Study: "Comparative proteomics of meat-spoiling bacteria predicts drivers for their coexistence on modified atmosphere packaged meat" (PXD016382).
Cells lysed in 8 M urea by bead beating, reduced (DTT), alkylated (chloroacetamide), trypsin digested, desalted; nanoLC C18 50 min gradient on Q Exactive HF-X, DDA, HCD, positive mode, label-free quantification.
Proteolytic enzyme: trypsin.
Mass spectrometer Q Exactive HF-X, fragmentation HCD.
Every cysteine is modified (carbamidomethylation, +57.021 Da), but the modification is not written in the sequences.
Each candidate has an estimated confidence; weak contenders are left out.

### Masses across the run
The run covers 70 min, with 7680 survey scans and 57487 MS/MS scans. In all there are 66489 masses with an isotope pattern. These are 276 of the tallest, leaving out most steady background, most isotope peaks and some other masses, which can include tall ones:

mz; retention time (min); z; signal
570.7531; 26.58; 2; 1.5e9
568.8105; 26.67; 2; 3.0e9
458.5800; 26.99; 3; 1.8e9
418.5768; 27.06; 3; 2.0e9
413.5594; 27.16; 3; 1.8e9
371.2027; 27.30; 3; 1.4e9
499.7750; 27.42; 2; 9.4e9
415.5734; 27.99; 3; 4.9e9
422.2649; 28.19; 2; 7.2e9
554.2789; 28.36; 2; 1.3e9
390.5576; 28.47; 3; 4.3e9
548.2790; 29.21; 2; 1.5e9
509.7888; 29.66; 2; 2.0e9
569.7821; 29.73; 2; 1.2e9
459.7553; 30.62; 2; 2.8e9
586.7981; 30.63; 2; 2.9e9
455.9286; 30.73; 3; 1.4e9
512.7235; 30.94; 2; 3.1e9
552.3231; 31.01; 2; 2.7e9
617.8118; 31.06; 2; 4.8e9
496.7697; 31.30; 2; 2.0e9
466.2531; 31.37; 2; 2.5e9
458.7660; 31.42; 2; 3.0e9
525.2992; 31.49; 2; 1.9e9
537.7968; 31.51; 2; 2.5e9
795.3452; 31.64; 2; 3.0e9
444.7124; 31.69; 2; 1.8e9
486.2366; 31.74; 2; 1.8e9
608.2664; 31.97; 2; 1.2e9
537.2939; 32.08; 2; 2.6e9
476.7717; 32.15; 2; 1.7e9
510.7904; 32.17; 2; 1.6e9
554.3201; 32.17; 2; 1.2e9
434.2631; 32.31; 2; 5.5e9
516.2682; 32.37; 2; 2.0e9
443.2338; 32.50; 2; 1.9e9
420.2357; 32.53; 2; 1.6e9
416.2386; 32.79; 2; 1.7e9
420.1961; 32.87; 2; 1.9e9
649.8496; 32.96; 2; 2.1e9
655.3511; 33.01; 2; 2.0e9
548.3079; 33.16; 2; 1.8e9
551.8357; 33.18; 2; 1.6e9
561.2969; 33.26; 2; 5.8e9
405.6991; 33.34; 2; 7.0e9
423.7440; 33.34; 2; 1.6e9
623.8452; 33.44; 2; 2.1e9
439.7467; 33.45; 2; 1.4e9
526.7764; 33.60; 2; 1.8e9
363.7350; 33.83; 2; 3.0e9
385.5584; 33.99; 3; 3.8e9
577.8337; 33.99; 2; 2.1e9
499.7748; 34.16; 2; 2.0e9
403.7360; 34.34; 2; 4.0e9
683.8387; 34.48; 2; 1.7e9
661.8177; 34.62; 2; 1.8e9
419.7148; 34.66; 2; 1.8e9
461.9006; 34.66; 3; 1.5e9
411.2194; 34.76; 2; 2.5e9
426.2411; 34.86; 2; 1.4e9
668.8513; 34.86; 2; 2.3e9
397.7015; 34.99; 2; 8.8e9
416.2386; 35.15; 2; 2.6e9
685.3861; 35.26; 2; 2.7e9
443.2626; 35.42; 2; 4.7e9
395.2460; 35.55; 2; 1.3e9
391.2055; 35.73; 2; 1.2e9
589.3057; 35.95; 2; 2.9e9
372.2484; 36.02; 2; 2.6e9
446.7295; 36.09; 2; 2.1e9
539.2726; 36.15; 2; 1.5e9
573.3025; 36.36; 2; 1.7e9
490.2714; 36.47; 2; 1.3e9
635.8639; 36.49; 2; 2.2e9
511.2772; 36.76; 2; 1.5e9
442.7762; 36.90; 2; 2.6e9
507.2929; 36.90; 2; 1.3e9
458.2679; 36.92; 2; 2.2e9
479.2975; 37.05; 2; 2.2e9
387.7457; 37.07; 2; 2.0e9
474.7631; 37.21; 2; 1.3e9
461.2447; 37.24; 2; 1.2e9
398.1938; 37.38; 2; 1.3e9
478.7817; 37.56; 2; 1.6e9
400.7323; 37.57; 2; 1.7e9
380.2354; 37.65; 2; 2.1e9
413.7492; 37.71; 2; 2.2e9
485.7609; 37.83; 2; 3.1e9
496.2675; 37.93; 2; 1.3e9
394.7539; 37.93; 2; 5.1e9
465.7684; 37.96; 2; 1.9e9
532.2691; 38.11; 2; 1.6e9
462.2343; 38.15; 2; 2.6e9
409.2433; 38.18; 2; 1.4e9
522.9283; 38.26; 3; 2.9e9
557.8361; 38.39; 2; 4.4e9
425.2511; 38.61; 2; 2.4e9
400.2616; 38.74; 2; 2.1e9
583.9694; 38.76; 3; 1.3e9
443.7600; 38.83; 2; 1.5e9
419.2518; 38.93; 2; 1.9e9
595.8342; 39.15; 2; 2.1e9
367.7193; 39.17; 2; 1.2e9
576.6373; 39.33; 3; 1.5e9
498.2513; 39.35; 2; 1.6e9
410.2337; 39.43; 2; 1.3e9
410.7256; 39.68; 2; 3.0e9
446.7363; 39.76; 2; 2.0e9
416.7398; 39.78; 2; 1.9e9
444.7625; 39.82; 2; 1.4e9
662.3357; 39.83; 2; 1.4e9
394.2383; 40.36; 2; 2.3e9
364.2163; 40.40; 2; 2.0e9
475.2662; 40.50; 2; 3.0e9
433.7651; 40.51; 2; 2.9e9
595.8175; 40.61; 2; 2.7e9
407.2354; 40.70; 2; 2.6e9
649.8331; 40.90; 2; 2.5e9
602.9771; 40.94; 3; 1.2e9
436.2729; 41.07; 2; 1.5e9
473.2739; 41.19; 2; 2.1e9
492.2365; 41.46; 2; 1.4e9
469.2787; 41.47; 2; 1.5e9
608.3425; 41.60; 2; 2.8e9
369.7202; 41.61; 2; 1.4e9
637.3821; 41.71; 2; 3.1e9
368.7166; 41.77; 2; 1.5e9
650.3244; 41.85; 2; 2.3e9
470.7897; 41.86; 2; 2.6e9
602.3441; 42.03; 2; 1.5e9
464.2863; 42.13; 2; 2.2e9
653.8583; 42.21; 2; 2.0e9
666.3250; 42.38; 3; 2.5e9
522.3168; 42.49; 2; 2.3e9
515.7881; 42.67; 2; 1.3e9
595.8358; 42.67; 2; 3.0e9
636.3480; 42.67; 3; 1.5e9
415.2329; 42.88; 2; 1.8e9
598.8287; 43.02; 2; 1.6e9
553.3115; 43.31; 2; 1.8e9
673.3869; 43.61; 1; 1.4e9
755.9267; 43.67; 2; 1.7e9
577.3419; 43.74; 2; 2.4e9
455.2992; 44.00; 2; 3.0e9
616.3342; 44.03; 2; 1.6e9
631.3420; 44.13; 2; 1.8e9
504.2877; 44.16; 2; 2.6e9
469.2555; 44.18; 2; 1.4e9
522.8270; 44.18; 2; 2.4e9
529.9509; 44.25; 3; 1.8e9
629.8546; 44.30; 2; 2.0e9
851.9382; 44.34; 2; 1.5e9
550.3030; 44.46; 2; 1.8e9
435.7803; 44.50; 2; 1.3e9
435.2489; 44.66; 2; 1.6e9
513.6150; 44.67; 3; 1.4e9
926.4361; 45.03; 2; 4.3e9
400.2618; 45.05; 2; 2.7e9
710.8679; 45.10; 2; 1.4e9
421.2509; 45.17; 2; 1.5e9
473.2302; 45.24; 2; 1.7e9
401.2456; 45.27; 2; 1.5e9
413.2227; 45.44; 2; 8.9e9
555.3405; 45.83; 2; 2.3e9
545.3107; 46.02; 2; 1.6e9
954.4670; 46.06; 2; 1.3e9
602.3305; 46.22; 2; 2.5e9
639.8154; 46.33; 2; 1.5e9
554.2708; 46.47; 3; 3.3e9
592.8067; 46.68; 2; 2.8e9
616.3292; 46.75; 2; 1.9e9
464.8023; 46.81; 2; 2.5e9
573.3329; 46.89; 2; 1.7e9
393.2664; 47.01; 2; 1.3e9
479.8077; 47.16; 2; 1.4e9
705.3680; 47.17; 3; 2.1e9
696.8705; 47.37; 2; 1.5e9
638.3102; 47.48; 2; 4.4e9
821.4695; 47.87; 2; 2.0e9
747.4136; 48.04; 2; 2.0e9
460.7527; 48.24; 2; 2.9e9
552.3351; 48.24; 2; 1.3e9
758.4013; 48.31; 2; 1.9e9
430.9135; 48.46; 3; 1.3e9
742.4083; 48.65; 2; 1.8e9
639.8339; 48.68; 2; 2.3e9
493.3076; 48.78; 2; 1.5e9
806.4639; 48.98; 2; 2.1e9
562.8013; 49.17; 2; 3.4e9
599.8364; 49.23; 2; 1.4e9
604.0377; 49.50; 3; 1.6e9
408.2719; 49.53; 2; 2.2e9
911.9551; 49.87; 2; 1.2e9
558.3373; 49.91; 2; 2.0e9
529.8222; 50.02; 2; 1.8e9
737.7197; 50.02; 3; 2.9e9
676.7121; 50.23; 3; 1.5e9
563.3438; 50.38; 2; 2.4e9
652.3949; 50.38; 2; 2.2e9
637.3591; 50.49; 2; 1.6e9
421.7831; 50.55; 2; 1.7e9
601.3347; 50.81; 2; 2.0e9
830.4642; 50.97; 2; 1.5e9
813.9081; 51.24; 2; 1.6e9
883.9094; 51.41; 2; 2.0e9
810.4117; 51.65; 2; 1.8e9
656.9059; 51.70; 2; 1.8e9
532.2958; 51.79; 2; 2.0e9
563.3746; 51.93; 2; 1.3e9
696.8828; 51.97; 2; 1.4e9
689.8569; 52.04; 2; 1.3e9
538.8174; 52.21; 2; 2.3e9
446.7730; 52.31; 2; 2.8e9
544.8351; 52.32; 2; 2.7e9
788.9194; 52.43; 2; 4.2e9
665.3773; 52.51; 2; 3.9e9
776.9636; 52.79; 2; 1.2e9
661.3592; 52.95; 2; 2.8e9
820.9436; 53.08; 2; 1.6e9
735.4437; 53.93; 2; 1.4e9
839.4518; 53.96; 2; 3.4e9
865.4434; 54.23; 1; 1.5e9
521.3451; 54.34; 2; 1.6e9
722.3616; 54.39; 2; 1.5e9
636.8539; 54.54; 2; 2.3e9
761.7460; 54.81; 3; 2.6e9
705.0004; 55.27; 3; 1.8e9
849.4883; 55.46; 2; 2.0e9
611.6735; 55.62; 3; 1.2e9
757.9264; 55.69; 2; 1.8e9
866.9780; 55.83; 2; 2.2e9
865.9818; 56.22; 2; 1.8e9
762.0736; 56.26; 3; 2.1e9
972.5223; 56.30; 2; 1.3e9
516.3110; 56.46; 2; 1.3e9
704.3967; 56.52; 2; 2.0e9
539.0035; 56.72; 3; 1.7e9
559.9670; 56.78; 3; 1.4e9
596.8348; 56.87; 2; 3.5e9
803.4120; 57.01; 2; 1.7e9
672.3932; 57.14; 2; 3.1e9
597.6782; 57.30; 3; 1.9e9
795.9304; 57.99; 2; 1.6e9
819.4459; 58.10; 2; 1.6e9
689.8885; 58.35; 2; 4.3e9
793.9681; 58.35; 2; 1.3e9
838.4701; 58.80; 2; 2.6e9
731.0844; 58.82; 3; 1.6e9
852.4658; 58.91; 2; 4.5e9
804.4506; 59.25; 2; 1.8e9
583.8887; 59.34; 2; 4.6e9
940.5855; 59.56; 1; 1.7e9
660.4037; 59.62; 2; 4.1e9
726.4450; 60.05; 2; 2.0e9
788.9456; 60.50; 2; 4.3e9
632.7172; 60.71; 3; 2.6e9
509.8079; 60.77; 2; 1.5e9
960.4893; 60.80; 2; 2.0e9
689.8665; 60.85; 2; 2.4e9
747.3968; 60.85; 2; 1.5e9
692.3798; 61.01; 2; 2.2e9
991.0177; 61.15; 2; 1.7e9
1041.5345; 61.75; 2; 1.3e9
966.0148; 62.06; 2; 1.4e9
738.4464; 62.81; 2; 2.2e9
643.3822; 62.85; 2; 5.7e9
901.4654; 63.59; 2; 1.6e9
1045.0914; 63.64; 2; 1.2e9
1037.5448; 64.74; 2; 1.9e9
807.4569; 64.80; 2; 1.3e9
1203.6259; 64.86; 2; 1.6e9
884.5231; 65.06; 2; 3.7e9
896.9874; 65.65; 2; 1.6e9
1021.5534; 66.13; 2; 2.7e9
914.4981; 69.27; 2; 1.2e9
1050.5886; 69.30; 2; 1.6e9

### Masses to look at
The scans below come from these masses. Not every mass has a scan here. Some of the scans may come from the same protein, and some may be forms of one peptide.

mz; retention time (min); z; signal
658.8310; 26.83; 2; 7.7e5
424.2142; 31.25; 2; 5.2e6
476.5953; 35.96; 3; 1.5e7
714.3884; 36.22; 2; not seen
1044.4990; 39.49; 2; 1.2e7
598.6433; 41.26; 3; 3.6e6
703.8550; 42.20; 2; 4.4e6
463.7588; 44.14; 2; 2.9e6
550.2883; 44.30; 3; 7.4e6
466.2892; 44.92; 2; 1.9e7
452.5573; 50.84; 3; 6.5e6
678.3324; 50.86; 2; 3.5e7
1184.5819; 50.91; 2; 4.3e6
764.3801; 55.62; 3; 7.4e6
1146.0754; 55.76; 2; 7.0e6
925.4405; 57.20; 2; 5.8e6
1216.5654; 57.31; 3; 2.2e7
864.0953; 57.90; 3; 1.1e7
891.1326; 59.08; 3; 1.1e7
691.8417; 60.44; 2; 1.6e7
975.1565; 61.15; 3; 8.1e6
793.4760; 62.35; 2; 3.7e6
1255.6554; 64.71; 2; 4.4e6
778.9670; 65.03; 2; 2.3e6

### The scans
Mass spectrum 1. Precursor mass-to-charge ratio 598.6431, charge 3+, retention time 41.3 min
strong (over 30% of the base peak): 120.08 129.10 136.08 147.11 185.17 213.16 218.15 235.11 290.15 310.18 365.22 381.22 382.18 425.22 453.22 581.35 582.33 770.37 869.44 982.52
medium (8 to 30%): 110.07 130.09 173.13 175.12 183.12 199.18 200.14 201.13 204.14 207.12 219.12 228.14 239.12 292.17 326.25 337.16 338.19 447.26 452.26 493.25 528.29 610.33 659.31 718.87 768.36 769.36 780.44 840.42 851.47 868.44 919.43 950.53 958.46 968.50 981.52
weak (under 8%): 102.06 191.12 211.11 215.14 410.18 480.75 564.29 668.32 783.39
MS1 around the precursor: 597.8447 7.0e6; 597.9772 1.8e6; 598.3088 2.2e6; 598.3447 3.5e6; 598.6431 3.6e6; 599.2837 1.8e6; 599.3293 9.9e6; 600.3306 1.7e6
Suggested sequence: INEYADHVAGIYGATAK at M+1
Probability: 99%
Protein: Putative amidohydrolase, amaA (BTBSAS_40081, A0A2X0QXY6)
Assigned peaks: 102.06 imm E, 110.07 imm H, 129.10 y1-H2O, 130.09 y1-NH3, 136.08 imm Y, 147.11 y1, 200.14 a2, 201.13 y2-NH3, 211.11 b2-NH3, 218.15 y2, 228.14 b2, 447.26 y5, 610.33 y6, 718.87 y14^2, 780.44 y8, 783.39 y15^2, 840.42 y16^2, 851.47 y9

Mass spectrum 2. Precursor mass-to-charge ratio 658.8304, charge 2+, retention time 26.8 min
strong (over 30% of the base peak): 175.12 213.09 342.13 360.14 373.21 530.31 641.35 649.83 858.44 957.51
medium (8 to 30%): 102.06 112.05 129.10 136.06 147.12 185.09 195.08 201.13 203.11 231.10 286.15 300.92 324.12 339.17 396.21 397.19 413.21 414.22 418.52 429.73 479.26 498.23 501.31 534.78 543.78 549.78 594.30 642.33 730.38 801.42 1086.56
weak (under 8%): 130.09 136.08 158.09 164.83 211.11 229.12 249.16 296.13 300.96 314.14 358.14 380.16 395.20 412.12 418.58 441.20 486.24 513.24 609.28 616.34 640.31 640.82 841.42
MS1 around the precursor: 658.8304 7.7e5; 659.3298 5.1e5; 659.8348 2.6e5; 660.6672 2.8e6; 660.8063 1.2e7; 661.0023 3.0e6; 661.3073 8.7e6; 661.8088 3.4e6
Suggested sequence: ETEVGANDKPEK
Probability: 99%
Protein: Peptidyl-prolyl cis-trans isomerase (CNY62_12200, A0A1D2KVU9)
Assigned peaks: 102.06 a1, 129.10 y1-H2O, 130.09 y1-NH3, 147.12 y1, 201.13 internal EV-CO, 203.11 a2, 211.11 internal EV-H2O, 213.09 b2-H2O, 229.12 internal EV, 231.10 b2, 342.13 b3-H2O, 358.14 internal GAND, 360.14 b3, 373.21 y3, 429.73 y8^2, 441.20 b4-H2O, 479.26 y9^2, 498.23 b5-H2O, 501.31 y4, 534.78 y10-H2O^2, 543.78 y10^2, 594.30 y11^2, 616.34 y5, 649.83 parent-H2O^2, 730.38 y6, 801.42 y7, 841.42 y8-NH3, 858.44 y8, 957.51 y9, 1086.56 y10

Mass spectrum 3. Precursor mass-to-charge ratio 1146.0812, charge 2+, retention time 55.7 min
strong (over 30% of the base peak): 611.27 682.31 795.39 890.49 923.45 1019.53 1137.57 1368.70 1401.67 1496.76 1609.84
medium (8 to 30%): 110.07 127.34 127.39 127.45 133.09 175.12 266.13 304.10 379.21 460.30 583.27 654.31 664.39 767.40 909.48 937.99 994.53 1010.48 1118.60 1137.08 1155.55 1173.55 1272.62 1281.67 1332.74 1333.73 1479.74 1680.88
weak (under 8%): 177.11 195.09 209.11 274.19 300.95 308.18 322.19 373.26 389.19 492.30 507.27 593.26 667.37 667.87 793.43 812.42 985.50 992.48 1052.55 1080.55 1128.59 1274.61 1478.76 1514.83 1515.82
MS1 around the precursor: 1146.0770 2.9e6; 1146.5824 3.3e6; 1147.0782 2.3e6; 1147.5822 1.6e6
Suggested sequence: MGDIGHAIQSYVEPEGFSVVR
Probability: 99%
Protein: Methionine aminopeptidase (mapA, A0A2X0QEF2)
Assigned peaks: 110.07 imm H, 175.12 y1, 195.09 internal GH, 209.11 internal HA, 266.13 internal GHA, 274.19 y2, 304.10 b3, 308.18 internal IGH, 322.19 internal HAI, 373.26 y3, 379.21 internal IGHA, 460.30 y4, 583.27 a6, 593.26 b6-H2O, 611.27 b6, 654.31 a7, 682.31 b7, 767.40 a8, 793.43 y7, 795.39 b8, 890.49 y8, 909.48 y16^2, 923.45 b9, 937.99 y17^2, 992.48 b10-H2O, 994.53 y18^2, 1010.48 b10, 1019.53 y9, 1080.55 y20^2, 1118.60 y10, 1137.57 parent-NH3^2, 1155.55 b11-H2O, 1173.55 b11, 1272.62 b12, 1281.67 y11, 1368.70 y12, 1401.67 b13, 1479.74 y13-NH3, 1496.76 y13, 1609.84 y14, 1680.88 y15

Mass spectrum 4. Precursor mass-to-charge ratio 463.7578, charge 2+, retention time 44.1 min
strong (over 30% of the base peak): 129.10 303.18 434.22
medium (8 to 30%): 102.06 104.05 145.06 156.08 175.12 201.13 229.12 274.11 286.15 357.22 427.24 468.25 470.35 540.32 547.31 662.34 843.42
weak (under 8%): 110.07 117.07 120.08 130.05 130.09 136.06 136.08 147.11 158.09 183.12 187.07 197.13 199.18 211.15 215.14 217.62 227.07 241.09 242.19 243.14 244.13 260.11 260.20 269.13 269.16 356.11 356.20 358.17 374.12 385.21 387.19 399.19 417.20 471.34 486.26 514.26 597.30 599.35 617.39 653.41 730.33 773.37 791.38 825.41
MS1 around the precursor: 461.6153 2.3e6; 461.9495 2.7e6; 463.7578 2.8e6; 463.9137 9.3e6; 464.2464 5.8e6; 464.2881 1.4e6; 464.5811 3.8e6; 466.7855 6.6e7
Suggested sequence: SGELLASIH
Probability: 99%
Protein: Methionine aminopeptidase (mapA, A0A2X0QEF2)
Assigned peaks: 102.06 imm E, 110.07 imm H, 117.07 a2, 145.06 b2, 156.08 y1, 269.16 y2, 274.11 b3, 356.20 y3, 387.19 b4, 427.24 y4, 540.32 y5, 653.41 y6

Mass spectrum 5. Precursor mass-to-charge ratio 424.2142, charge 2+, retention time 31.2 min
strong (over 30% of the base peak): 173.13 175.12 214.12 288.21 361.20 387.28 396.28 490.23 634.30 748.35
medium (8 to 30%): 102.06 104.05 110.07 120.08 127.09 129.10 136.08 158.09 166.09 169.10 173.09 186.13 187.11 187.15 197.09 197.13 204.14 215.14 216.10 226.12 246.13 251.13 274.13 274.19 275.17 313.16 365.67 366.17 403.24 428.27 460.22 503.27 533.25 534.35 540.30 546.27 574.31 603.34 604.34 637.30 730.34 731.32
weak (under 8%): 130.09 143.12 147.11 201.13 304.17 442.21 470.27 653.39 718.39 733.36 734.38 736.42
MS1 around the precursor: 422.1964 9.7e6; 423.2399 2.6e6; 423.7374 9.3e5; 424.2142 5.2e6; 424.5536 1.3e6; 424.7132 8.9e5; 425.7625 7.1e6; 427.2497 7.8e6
Suggested sequence: VNTGDWR
Probability: 99%
Protein: Methionine aminopeptidase (mapA, A0A2X0QEF2)
Assigned peaks: 158.09 y1-NH3, 175.12 y1, 186.13 a2, 197.09 b2-NH3, 214.12 b2, 361.20 y2, 365.67 y6-H2O^2, 533.25 y4, 634.30 y5, 730.34 y6-H2O, 731.32 y6-NH3, 748.35 y6

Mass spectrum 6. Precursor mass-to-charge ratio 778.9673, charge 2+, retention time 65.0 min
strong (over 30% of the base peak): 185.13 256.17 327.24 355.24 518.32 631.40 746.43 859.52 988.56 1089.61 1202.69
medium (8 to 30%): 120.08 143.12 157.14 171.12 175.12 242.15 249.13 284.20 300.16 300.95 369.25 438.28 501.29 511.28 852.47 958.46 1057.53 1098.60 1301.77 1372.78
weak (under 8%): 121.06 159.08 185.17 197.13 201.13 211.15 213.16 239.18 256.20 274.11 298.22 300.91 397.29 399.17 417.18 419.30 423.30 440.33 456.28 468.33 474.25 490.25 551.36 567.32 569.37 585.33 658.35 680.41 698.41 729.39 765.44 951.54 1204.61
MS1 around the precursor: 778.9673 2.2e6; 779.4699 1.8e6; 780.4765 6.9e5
Suggested sequence: IAAVLTELDIPFVR
Probability: 99%
Protein: Putative amidohydrolase, amaA (BTBSAS_40081, A0A2X0QXY6)
Assigned peaks: 120.08 imm F, 143.12 internal AV-CO, 157.14 a2, 171.12 internal AV, 175.12 y1, 185.13 b2, 185.17 internal VL-CO, 211.15 internal IP, 213.16 internal VL, 242.15 internal AAV, 256.17 b3, 284.20 internal AVL, 327.24 a4, 355.24 b4, 440.33 a5, 468.33 b5, 501.29 y4-NH3, 518.32 y4, 551.36 b6-H2O, 569.37 b6, 631.40 y5, 680.41 b7-H2O, 698.41 b7, 746.43 y6, 859.52 y7, 988.56 y8, 1089.61 y9, 1202.69 y10, 1301.77 y11

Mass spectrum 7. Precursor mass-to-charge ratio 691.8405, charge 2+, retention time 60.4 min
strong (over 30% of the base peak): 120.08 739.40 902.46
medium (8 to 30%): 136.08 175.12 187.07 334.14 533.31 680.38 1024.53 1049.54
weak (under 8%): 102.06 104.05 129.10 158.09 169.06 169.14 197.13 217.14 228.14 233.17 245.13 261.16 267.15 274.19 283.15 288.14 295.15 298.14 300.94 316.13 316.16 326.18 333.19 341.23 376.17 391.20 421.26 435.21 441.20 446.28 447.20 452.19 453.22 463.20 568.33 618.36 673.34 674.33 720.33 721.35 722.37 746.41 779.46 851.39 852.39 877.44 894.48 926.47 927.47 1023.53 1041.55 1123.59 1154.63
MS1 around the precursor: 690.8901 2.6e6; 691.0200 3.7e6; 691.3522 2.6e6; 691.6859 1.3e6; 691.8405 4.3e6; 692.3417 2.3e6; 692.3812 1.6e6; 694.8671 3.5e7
Suggested sequence: EGFFYGNFFVR
Probability: 99%
Protein: UPF0266 membrane protein BTBSAS_40053 (BTBSAS_40053, A0A2X0QL07)
Assigned peaks: 102.06 a1, 120.08 imm F, 136.08 imm Y, 158.09 y1-NH3, 169.06 b2-H2O, 175.12 y1, 187.07 b2, 267.15 internal FF-CO, 274.19 y2, 295.15 internal FF, 316.13 b3-H2O, 334.14 b3, 421.26 y3, 463.20 b4-H2O, 568.33 y4, 722.37 y6-NH3, 739.40 y6, 902.46 y7, 1049.54 y8
Probable second peptide in the scan: FIVFMQGCLLR [z=2] - 261.16 b2, 746.41 y6, 877.44 y7, 1024.53 y8, 1123.59 y9

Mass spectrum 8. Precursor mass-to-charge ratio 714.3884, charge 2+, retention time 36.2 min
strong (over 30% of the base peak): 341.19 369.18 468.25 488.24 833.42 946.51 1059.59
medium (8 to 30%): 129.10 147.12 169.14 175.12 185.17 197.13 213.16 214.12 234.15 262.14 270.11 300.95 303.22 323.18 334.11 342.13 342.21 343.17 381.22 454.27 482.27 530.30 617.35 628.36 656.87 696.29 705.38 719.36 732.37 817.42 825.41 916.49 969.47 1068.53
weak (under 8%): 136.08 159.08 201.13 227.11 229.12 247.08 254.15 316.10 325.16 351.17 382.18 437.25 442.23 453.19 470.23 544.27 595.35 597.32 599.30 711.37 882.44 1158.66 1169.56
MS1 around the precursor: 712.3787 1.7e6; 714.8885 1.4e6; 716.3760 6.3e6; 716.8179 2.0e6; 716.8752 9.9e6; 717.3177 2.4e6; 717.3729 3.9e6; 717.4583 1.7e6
Suggested sequence: DGPVILTDQGEKR
Probability: 99%
Protein: Methionine aminopeptidase (mapA, A0A2X0QEF2)
Assigned peaks: 175.12 y1, 254.15 internal GPV, 270.11 b3, 303.22 y2, 341.19 a4, 351.17 b4-H2O, 369.18 b4, 454.27 a5, 482.27 b5, 530.30 y9^2, 595.35 b6, 617.35 y5, 628.36 y11^2, 656.87 y12^2, 705.38 parent-H2O^2, 732.37 y6, 833.42 y7, 946.51 y8, 1059.59 y9, 1158.66 y10

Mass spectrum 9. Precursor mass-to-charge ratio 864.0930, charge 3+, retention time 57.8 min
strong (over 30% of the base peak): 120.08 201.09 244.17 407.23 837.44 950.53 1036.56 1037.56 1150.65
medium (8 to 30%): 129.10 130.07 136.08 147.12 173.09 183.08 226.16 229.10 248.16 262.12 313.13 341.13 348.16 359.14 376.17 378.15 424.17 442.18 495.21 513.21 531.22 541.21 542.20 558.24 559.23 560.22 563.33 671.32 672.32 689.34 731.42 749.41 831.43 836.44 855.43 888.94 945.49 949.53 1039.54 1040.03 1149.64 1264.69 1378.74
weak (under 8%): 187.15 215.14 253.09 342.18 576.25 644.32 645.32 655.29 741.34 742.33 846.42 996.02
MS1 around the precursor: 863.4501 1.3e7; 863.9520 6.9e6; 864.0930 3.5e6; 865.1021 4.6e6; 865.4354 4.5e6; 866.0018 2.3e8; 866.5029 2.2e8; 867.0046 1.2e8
Suggested sequence: N[Ammonia-loss]GWTASTIDGGLSCQFEHTLAITK
Probability: 40%
Protein: Methionine aminopeptidase (mapA, A0A2X0QEF2), if the peptide is right
Assigned peaks: 120.08 imm F, 129.10 y1-H2O, 147.12 y1, 248.16 y2, 313.13 a3, 341.13 b3, 424.17 b4-H2O, 442.18 b4, 495.21 b5-H2O, 831.43 y15^2, 888.94 y16^2, 945.49 y17^2

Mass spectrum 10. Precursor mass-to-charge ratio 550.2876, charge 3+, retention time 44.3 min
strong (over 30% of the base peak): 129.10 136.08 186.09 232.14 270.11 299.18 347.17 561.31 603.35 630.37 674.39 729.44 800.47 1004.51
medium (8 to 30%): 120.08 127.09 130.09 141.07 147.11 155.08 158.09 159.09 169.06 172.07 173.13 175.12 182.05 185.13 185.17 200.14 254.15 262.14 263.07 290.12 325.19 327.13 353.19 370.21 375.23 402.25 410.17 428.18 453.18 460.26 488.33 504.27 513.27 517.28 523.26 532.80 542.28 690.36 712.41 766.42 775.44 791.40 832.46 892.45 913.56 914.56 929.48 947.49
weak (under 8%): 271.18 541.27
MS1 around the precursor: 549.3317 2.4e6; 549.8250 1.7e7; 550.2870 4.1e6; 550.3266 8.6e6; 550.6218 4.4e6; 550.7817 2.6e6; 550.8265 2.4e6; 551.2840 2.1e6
Suggested sequence: DM[Oxidation]IKPGVTTWEIDK
Probability: 90%
Protein: Methionine aminopeptidase (mapA, A0A2X0QEF2)
Assigned peaks: 129.10 y1-H2O, 130.09 y1-NH3, 147.11 y1, 159.09 imm W, 262.14 y2, 263.07 b2, 504.27 y4, 690.36 y5, 791.40 y6, 892.45 y7
Probable second peptide in the scan: ANLAVIDQVR [z=2] - 175.12 y1, 186.09 b2, 299.18 b3, 370.21 b4, 402.25 y3, 517.28 y4, 630.37 y5, 729.44 y6, 800.47 y7, 913.56 y8

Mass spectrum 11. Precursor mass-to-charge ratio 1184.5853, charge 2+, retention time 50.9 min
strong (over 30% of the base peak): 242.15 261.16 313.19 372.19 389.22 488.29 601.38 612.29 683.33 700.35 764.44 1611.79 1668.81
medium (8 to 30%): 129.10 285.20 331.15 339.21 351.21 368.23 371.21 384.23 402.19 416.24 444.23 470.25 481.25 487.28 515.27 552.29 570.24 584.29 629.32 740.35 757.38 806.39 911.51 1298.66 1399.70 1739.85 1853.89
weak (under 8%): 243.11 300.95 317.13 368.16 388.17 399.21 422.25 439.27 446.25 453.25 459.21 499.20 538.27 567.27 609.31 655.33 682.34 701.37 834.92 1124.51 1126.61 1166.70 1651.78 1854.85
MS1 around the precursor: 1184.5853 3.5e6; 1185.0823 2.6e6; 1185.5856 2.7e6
Suggested sequence: GALAMANAGPDTN[Deamidated]GSQFYIVQNK
Probability: 90%
Protein: Peptidyl-prolyl cis-trans isomerase (CNY62_12200, A0A1D2KVU9)
Assigned peaks: 129.10 y1-H2O, 242.15 b3, 243.11 internal QN, 261.16 y2, 285.20 a4, 313.19 b4, 317.13 internal MAN, 371.21 y3-H2O, 372.19 y3-NH3, 388.17 internal AMAN, 389.22 y3, 416.24 a5, 444.23 b5, 487.28 a6, 488.29 y4, 515.27 b6, 552.29 internal QFYI, 601.38 y5, 612.29 b7-NH3, 629.32 b7, 682.34 b8-H2O, 683.33 b8-NH3, 700.35 b8, 740.35 b9-NH3, 757.38 b9, 764.44 y6, 806.39 y14^2, 834.92 y15^2, 911.51 y7, 1126.61 y9, 1298.66 y11, 1399.70 y12, 1611.79 y14, 1651.78 y15-NH3, 1668.81 y15, 1739.85 y16, 1853.89 y17

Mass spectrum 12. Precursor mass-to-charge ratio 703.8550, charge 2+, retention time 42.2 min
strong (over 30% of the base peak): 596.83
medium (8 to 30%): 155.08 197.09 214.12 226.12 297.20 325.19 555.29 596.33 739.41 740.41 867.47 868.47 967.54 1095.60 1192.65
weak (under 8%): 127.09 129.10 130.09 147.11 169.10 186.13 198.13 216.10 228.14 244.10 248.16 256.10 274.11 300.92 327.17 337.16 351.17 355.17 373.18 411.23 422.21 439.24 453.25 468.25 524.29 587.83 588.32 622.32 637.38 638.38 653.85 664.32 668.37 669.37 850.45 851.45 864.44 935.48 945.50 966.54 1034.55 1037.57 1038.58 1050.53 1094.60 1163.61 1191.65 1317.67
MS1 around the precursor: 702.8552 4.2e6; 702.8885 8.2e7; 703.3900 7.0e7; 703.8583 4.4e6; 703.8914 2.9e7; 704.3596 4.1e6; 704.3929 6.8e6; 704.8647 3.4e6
Suggested sequence: no peptide assigned

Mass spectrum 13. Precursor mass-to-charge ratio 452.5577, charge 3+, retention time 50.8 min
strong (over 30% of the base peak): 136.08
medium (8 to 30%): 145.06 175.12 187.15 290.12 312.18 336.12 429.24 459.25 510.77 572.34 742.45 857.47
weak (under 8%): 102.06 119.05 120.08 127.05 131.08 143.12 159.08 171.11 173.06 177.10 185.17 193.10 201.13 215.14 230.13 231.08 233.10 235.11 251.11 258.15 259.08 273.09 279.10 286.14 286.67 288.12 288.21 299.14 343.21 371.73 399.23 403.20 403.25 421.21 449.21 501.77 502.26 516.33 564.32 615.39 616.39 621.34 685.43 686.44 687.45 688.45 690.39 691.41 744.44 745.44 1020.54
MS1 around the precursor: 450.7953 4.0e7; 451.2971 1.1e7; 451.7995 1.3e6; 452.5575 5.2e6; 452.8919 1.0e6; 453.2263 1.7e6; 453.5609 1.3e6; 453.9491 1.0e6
Suggested sequence: DGYYDGLLFHR
Probability: 99%
Protein: Peptidyl-prolyl cis-trans isomerase (CNY62_12200, A0A1D2KVU9)
Assigned peaks: 120.08 imm F, 136.08 imm Y, 143.12 internal GL-CO, 145.06 a2, 171.11 internal GL, 173.06 b2, 175.12 y1, 230.13 y3^2, 251.11 internal YD-CO, 279.10 internal YD, 286.14 internal DGL, 286.67 y4^2, 312.18 y2, 336.12 b3, 343.21 y5^2, 371.73 y6^2, 399.23 internal DGLL, 429.24 y7^2, 449.21 internal YDGL, 459.25 y3, 501.77 y8-H2O^2, 502.26 y8-NH3^2, 510.77 y8^2, 572.34 y4, 685.43 y5, 742.45 y6, 857.47 y7, 1020.54 y8

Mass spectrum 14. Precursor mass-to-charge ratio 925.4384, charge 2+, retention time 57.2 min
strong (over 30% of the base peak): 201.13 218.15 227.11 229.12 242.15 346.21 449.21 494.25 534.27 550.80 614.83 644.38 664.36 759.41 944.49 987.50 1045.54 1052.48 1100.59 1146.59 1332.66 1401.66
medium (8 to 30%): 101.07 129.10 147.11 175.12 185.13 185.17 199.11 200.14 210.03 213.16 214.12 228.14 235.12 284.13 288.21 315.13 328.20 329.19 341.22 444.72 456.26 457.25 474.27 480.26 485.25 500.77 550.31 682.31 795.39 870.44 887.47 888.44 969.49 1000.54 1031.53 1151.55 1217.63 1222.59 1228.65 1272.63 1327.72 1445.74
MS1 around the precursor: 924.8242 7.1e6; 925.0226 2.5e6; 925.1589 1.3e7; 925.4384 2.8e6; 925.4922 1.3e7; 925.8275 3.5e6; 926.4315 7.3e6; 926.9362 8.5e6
Compared with scan 3, this peptide measures about 441.29 Da lighter. Shared peaks include that scan's b7, b8, b12 and b13. Shifted by that mass: that scan's y8 to 449.21 (y4 here).
Suggested sequence: MGDIGHAIQSYVEPEGF
Probability: 75%
Protein: Methionine aminopeptidase (mapA, A0A2X0QEF2), if the peptide is right
Assigned peaks: 101.07 imm Q, 449.21 y4, 682.31 b7, 795.39 b8, 1151.55 y10-NH3, 1222.59 y11-NH3, 1272.63 b12, 1401.66 b13

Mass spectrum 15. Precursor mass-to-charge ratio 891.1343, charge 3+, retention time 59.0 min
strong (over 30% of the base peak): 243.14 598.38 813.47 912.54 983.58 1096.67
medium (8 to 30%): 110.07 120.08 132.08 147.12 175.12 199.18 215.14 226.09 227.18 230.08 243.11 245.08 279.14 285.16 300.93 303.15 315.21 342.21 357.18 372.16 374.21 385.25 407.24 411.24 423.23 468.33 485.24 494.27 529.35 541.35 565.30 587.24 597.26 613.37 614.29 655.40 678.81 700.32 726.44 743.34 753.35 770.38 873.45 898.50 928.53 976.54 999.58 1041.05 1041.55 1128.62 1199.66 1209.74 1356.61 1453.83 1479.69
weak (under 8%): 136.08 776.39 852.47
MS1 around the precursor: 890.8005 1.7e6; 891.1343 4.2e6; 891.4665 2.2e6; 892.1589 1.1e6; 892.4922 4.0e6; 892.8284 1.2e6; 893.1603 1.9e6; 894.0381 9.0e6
Suggested sequence: IENQEGVDNIDEILKISDGLMVAR
Probability: 65%
Protein: Pyruvate kinase (pyk, A0AAW9JYQ7, Carnobacterium maltaromaticum), if the peptide is right
Assigned peaks: 175.12 y1, 215.14 a2, 243.14 b2, 357.18 b3, 485.24 b4, 597.26 b5-NH3, 614.29 b5, 753.35 b7-NH3, 770.38 b7, 1356.61 b12

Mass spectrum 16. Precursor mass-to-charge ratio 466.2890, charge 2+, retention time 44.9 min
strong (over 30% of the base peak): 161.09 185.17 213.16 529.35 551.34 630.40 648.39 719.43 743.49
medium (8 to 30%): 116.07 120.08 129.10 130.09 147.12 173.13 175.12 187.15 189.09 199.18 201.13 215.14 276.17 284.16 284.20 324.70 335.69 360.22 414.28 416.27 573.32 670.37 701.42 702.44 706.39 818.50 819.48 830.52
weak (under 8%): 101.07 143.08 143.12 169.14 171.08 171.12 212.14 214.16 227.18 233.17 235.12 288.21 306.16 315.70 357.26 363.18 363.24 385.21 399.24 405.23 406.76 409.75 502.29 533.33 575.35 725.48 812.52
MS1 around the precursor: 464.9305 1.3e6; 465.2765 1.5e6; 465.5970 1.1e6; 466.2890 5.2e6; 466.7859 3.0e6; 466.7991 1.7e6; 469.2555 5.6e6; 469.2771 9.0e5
Suggested sequence: TSLTIQLR
Probability: 99%
Protein: UPF0266 membrane protein BTBSAS_40053 (BTBSAS_40053, A0A2X0QL07)
Assigned peaks: 101.07 imm Q, 161.09 a2, 171.08 b2-H2O, 175.12 y1, 189.09 b2, 284.16 b3-H2O, 288.21 y2, 363.24 y6-H2O^2, 385.21 b4-H2O, 399.24 y3-NH3, 406.76 y7-H2O^2, 416.27 y3, 529.35 y4, 630.40 y5, 725.48 y6-H2O, 743.49 y6, 812.52 y7-H2O, 830.52 y7

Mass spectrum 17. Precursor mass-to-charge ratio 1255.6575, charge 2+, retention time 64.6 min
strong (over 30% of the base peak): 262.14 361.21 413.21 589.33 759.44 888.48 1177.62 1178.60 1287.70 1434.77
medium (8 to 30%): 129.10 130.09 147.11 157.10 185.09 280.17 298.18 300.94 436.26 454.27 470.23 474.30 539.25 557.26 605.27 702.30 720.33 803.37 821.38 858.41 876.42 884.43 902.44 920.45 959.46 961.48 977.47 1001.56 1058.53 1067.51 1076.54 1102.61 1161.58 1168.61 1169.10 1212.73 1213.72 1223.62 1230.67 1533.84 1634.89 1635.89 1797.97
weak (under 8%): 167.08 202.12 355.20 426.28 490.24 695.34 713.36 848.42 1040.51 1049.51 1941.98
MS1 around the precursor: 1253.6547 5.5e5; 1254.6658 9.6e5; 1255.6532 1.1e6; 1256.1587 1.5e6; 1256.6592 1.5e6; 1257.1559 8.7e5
Suggested sequence: GVPSLDGSYTVFGQTIEGLDIVDK
Probability: 99%
Protein: Peptidyl-prolyl cis-trans isomerase (CNY62_12200, A0A1D2KVU9)
Assigned peaks: 129.10 a2, 130.09 y1-NH3, 147.11 y1, 157.10 b2, 167.08 internal PS-H2O, 185.09 internal PS, 262.14 y2, 280.17 internal PSL-H2O, 298.18 internal PSL, 361.21 y3, 413.21 internal PSLD, 426.28 a5, 436.26 b5-H2O, 454.27 b5, 470.23 internal PSLDG, 474.30 y4, 557.26 internal PSLDGS, 589.33 y5, 695.34 b8-H2O, 713.36 b8, 759.44 y7, 848.42 a9, 858.41 b9-H2O, 876.42 b9, 888.48 y8, 959.46 b10-H2O, 977.47 b10, 1001.56 y9, 1058.53 b11-H2O, 1076.54 b11, 1102.61 y10, 1168.61 y22-H2O^2, 1169.10 y22-NH3^2, 1177.62 y22^2, 1223.62 b12, 1230.67 y11, 1287.70 y12, 1434.77 y13, 1533.84 y14, 1634.89 y15, 1635.89 y15+i

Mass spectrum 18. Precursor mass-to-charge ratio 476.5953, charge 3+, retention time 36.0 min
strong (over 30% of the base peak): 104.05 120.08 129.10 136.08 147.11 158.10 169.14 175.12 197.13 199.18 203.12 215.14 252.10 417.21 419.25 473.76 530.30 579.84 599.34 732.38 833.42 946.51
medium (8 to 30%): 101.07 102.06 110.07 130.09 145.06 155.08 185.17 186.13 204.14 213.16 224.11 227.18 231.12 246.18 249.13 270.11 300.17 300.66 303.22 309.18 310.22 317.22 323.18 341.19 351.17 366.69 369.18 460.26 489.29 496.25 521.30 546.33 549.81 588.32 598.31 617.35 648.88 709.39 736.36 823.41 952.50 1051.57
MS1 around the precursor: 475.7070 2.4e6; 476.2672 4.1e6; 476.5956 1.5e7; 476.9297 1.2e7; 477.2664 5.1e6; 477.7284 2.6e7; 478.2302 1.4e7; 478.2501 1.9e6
The same neutral mass as scan 8, in a different charge state and at about the same time. Recurring here: scan 8's b4, y1, y2, y5, y6, y7, y8 and y9^2.
Suggested sequence: DGPVILTDQGEKR
Probability: 99%
Protein: Methionine aminopeptidase (mapA, A0A2X0QEF2)
Assigned peaks: 101.07 imm Q, 102.06 imm E, 145.06 a2, 175.12 y1, 252.10 b3-H2O, 270.11 b3, 300.17 y5-H2O^2, 300.66 y5-NH3^2, 303.22 y2, 309.18 y5^2, 310.22 internal PVI, 341.19 a4, 351.17 b4-H2O, 366.69 y6^2, 369.18 b4, 417.21 y7^2, 419.25 y11^3, 473.76 y8^2, 489.29 y4, 521.30 y9-H2O^2, 530.30 y9^2, 579.84 y10^2, 617.35 y5, 732.38 y6, 833.42 y7, 946.51 y8

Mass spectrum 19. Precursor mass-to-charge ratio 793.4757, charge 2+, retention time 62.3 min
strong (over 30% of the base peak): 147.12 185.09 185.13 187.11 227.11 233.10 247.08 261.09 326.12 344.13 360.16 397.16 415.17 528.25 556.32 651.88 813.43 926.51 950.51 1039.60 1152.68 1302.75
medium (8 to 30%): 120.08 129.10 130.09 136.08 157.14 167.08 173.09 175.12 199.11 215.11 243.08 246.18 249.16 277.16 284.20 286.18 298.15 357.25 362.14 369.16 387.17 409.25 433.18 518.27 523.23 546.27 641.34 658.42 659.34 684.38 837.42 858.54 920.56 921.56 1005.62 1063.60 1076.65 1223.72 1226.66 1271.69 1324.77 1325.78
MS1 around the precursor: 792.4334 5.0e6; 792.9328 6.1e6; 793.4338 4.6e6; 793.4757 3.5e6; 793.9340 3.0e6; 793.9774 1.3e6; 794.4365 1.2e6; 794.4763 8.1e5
Suggested sequence: ALVPEAFSISLTPLK
Probability: 99%
Protein: Uncharacterized protein (CNY62_05160, A0A1D2LU82)
Assigned peaks: 120.08 imm F, 129.10 y1-H2O, 130.09 y1-NH3, 147.12 y1, 157.14 a2, 185.13 b2, 284.20 b3, 298.15 internal PEA, 357.25 y3, 651.88 y12^2, 658.42 y6, 858.54 y8, 1005.62 y9, 1076.65 y10, 1302.75 y12
Probable second peptide in the scan: EMTALLIEQFYVK [z=2] - 246.18 y2, 261.09 b2, 362.14 b3, 409.25 y3, 433.18 b4, 546.27 b5, 556.32 y4, 684.38 y5, 813.43 y6, 926.51 y7, 1039.60 y8, 1152.68 y9, 1223.72 y10, 1324.77 y11

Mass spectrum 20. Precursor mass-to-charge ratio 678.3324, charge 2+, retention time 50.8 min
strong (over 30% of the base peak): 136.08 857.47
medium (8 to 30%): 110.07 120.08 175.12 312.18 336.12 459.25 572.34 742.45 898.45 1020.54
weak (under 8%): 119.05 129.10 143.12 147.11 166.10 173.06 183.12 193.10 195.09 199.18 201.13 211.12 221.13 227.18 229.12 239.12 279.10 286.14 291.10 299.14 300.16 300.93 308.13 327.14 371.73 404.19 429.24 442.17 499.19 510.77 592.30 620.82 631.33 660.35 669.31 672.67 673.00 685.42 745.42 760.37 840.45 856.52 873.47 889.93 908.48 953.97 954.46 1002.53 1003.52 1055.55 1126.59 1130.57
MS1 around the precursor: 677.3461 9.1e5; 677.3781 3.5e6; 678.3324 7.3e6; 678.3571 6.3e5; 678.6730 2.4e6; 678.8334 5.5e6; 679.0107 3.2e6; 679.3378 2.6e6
The same neutral mass as scan 13, in a different charge state and at about the same time. The peaks in common include scan 13's y4, y5, y6, y6^2, y7, y7^2, y8 and y8^2.
Suggested sequence: DGYYDGLLFHR
Probability: 99%
Protein: Peptidyl-prolyl cis-trans isomerase (CNY62_12200, A0A1D2KVU9)
Assigned peaks: 110.07 imm H, 120.08 imm F, 136.08 imm Y, 173.06 b2, 175.12 y1, 199.18 internal LL-CO, 227.18 internal LL, 279.10 internal YD, 286.14 internal DGL, 299.14 internal YY-CO, 308.13 a3, 312.18 y2, 327.14 internal YY, 336.12 b3, 371.73 y6^2, 429.24 y7^2, 442.17 internal YYD, 459.25 y3, 499.19 b4, 510.77 y8^2, 572.34 y4, 592.30 y9^2, 620.82 y10^2, 685.42 y5, 742.45 y6, 840.45 y7-NH3, 857.47 y7, 1002.53 y8-H2O, 1003.52 y8-H2O+i, 1020.54 y8

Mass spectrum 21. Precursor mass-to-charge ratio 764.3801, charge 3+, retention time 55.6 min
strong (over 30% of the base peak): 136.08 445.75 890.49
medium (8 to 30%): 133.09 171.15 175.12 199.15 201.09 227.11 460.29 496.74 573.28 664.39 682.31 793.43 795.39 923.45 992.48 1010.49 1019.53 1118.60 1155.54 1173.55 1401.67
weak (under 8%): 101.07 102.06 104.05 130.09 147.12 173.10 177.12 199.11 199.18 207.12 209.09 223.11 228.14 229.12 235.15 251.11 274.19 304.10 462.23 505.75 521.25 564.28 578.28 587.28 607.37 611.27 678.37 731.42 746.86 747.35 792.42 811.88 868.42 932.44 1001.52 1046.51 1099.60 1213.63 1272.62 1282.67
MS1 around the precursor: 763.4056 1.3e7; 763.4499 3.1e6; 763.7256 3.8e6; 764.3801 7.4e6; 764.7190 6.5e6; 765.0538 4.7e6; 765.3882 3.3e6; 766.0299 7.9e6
Same neutral mass as scan 3, in a different charge state and at about the same time. Recurring here: that scan's b13, y1, y2, y4, y7, y8, y9 and y10.
Suggested sequence: MGDIGHAIQSYVEPEGFSVVR
Probability: 90%
Protein: Methionine aminopeptidase (mapA, A0A2X0QEF2)
Assigned peaks: 101.07 imm Q, 102.06 imm E, 104.05 imm M, 136.08 imm Y, 171.15 internal VV-CO, 175.12 y1, 199.11 internal EP-CO, 199.15 internal VV, 209.09 internal EP-H2O, 223.11 internal SY-CO, 227.11 internal EP, 229.12 internal DI, 251.11 internal SY, 274.19 y2, 304.10 b3, 445.75 y8^2, 460.29 y4, 462.23 b9^2, 496.74 b10-H2O^2, 505.75 b10^2, 578.28 b11-H2O^2, 587.28 b11^2, 611.27 b6, 664.39 y6, 682.31 b7, 793.43 y7, 795.39 b8, 890.49 y8, 923.45 b9, 992.48 b10-H2O, 1001.52 y9-H2O, 1010.49 b10, 1019.53 y9, 1118.60 y10, 1155.54 b11-H2O, 1173.55 b11, 1272.62 b12, 1401.67 b13

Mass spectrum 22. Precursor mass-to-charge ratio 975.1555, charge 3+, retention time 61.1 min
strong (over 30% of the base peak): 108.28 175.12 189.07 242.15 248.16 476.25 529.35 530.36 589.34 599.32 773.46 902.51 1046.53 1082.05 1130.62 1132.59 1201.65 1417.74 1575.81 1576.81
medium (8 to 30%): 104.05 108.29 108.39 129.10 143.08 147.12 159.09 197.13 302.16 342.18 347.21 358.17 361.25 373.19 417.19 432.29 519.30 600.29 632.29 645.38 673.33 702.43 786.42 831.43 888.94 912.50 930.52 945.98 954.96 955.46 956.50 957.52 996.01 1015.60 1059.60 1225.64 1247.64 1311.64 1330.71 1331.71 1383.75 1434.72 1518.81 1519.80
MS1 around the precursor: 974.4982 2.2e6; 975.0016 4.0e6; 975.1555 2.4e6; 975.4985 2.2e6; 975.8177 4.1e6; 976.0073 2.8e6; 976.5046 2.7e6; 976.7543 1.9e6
Suggested sequence: MGLNGWTATTIDGGLSCQFEHTLAITK at M+1
Probability: 90%
Protein: Methionine aminopeptidase (map, A0A1D2LYX7)
Assigned peaks: 104.05 imm M, 129.10 y1-H2O, 147.12 y1, 159.09 imm W, 189.07 b2, 248.16 y2, 302.16 b3, 342.18 internal GLNG, 361.25 y3, 432.29 y4, 831.43 y15^2, 888.94 y16^2, 996.01 y18^2, 1046.53 y19^2, 1059.60 y9, 1082.05 y20^2, 1132.59 y21^2, 1225.64 y22^2, 1434.72 y12

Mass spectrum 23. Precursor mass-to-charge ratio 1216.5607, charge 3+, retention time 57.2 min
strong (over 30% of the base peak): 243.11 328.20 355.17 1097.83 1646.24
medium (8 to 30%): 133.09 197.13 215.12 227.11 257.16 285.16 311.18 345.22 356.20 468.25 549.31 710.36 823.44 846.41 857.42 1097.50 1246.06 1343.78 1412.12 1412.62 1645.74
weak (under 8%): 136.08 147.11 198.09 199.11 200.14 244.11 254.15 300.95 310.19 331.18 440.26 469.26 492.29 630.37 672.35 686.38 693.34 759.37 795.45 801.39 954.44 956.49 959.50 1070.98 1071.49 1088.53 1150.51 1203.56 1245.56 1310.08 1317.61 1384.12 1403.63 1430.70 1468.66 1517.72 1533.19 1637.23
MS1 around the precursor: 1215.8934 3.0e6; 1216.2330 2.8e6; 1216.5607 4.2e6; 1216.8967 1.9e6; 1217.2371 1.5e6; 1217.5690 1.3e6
Suggested sequence: AGGGIPEQIGFEGYEYATCQ[Deamidated]SLNDEICHGFPTK at M+1
Probability: 80%
Not ruled out: AGGGIPEQIGFEGYEYATCQSLNDEICHGFPTK at M+2 - 10%
Either deamidation, or the instrument picked a heavier isotope.
Protein: Methionine aminopeptidase (mapA, A0A2X0QEF2)
Assigned peaks for the first candidate: 136.08 imm Y, 147.11 y1, 215.12 a4, 243.11 b4, 285.16 internal GGGI, 328.20 a5, 345.22 y3, 355.17 internal PEQ, 356.20 b5, 468.25 internal IPEQ, 492.29 y4, 549.31 y5, 672.35 internal PEQIGF, 686.38 y6, 693.34 b8-NH3, 710.36 b8, 759.37 y13^2, 795.45 a9, 823.44 b9, 846.41 y7, 954.44 y16^2, 959.50 y8, 1071.49 y18^2, 1088.53 y9, 1203.56 y10, 1246.06 y21^2, 1317.61 y11, 1403.63 y24-H2O^2, 1412.62 y24^2, 1430.70 y12, 1517.72 y13, 1533.19 y26^2, 1637.23 y28-H2O^2, 1646.24 y28^2

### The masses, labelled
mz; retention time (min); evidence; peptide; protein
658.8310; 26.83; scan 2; ETEVGANDKPEK; Peptidyl-prolyl cis-trans isomerase (A0A1D2KVU9)
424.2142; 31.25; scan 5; VNTGDWR; mapA
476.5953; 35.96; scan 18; DGPVILTDQGEKR; mapA
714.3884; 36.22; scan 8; DGPVILTDQGEKR; mapA
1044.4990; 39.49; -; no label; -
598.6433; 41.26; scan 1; INEYADHVAGIYGATAK at M+1; Putative amidohydrolase, amaA (A0A2X0QXY6)
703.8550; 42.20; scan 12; no label; -
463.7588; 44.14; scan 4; SGELLASIH; mapA
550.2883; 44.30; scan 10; DM[Oxidation]IKPGVTTWEIDK; mapA
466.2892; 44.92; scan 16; TSLTIQLR; UPF0266 membrane protein BTBSAS_40053 (A0A2X0QL07)
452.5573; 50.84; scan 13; DGYYDGLLFHR; Peptidyl-prolyl cis-trans isomerase (A0A1D2KVU9)
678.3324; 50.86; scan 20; DGYYDGLLFHR; Peptidyl-prolyl cis-trans isomerase (A0A1D2KVU9)
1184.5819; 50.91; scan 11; GALAMANAGPDTN[Deamidated]GSQFYIVQNK; Peptidyl-prolyl cis-trans isomerase (A0A1D2KVU9)
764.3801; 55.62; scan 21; MGDIGHAIQSYVEPEGFSVVR; mapA
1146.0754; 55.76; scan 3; MGDIGHAIQSYVEPEGFSVVR; mapA
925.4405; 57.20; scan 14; MGDIGHAIQSYVEPEGF (uncertain); mapA, if the peptide is right
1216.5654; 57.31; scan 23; AGGGIPEQIGFEGYEYATCQ[Deamidated]SLNDEICHGFPTK at M+1 (uncertain); mapA
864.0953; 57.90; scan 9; N[Ammonia-loss]GWTASTIDGGLSCQFEHTLAITK (only a guess); mapA, if the peptide is right
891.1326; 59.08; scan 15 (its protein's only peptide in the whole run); IENQEGVDNIDEILKISDGLMVAR (uncertain); pyk, if the peptide is right (rests on one peptide)
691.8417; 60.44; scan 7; EGFFYGNFFVR; UPF0266 membrane protein BTBSAS_40053 (A0A2X0QL07)
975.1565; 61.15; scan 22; MGLNGWTATTIDGGLSCQFEHTLAITK at M+1; map
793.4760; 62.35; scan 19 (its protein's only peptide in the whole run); ALVPEAFSISLTPLK; Uncharacterized protein (A0A1D2LU82) (rests on one peptide)
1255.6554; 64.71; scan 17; GVPSLDGSYTVFGQTIEGLDIVDK; Peptidyl-prolyl cis-trans isomerase (A0A1D2KVU9)
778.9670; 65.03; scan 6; IAAVLTELDIPFVR; Putative amidohydrolase, amaA (A0A2X0QXY6)

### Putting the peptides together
- Scans 1 and 6: 2 peptides of Putative amidohydrolase, amaA (BTBSAS_40081, A0A2X0QXY6). These scans cover residues 39-52 and 272-288 of its 389 residues.
- Scans 2, 11, 13, 17 and 20: 4 peptides of Peptidyl-prolyl cis-trans isomerase (CNY62_12200, A0A1D2KVU9). These scans cover residues 93-103, 143-165, 192-215 and 218-229 of its 240 residues.
- Scans 3, 4, 5, 8, 10, 18, 21 and 23: 6 peptides of Methionine aminopeptidase (mapA, A0A2X0QEF2). These scans cover residues 19-27, 32-45, 53-85, 146-166, 207-213 and 243-255 of its 255 residues. Scans 9 and 14 may belong here too.
- Scans 7 and 16: 2 peptides of UPF0266 membrane protein BTBSAS_40053 (BTBSAS_40053, A0A2X0QL07). These scans cover residues 33-40 and 97-107 of its 151 residues.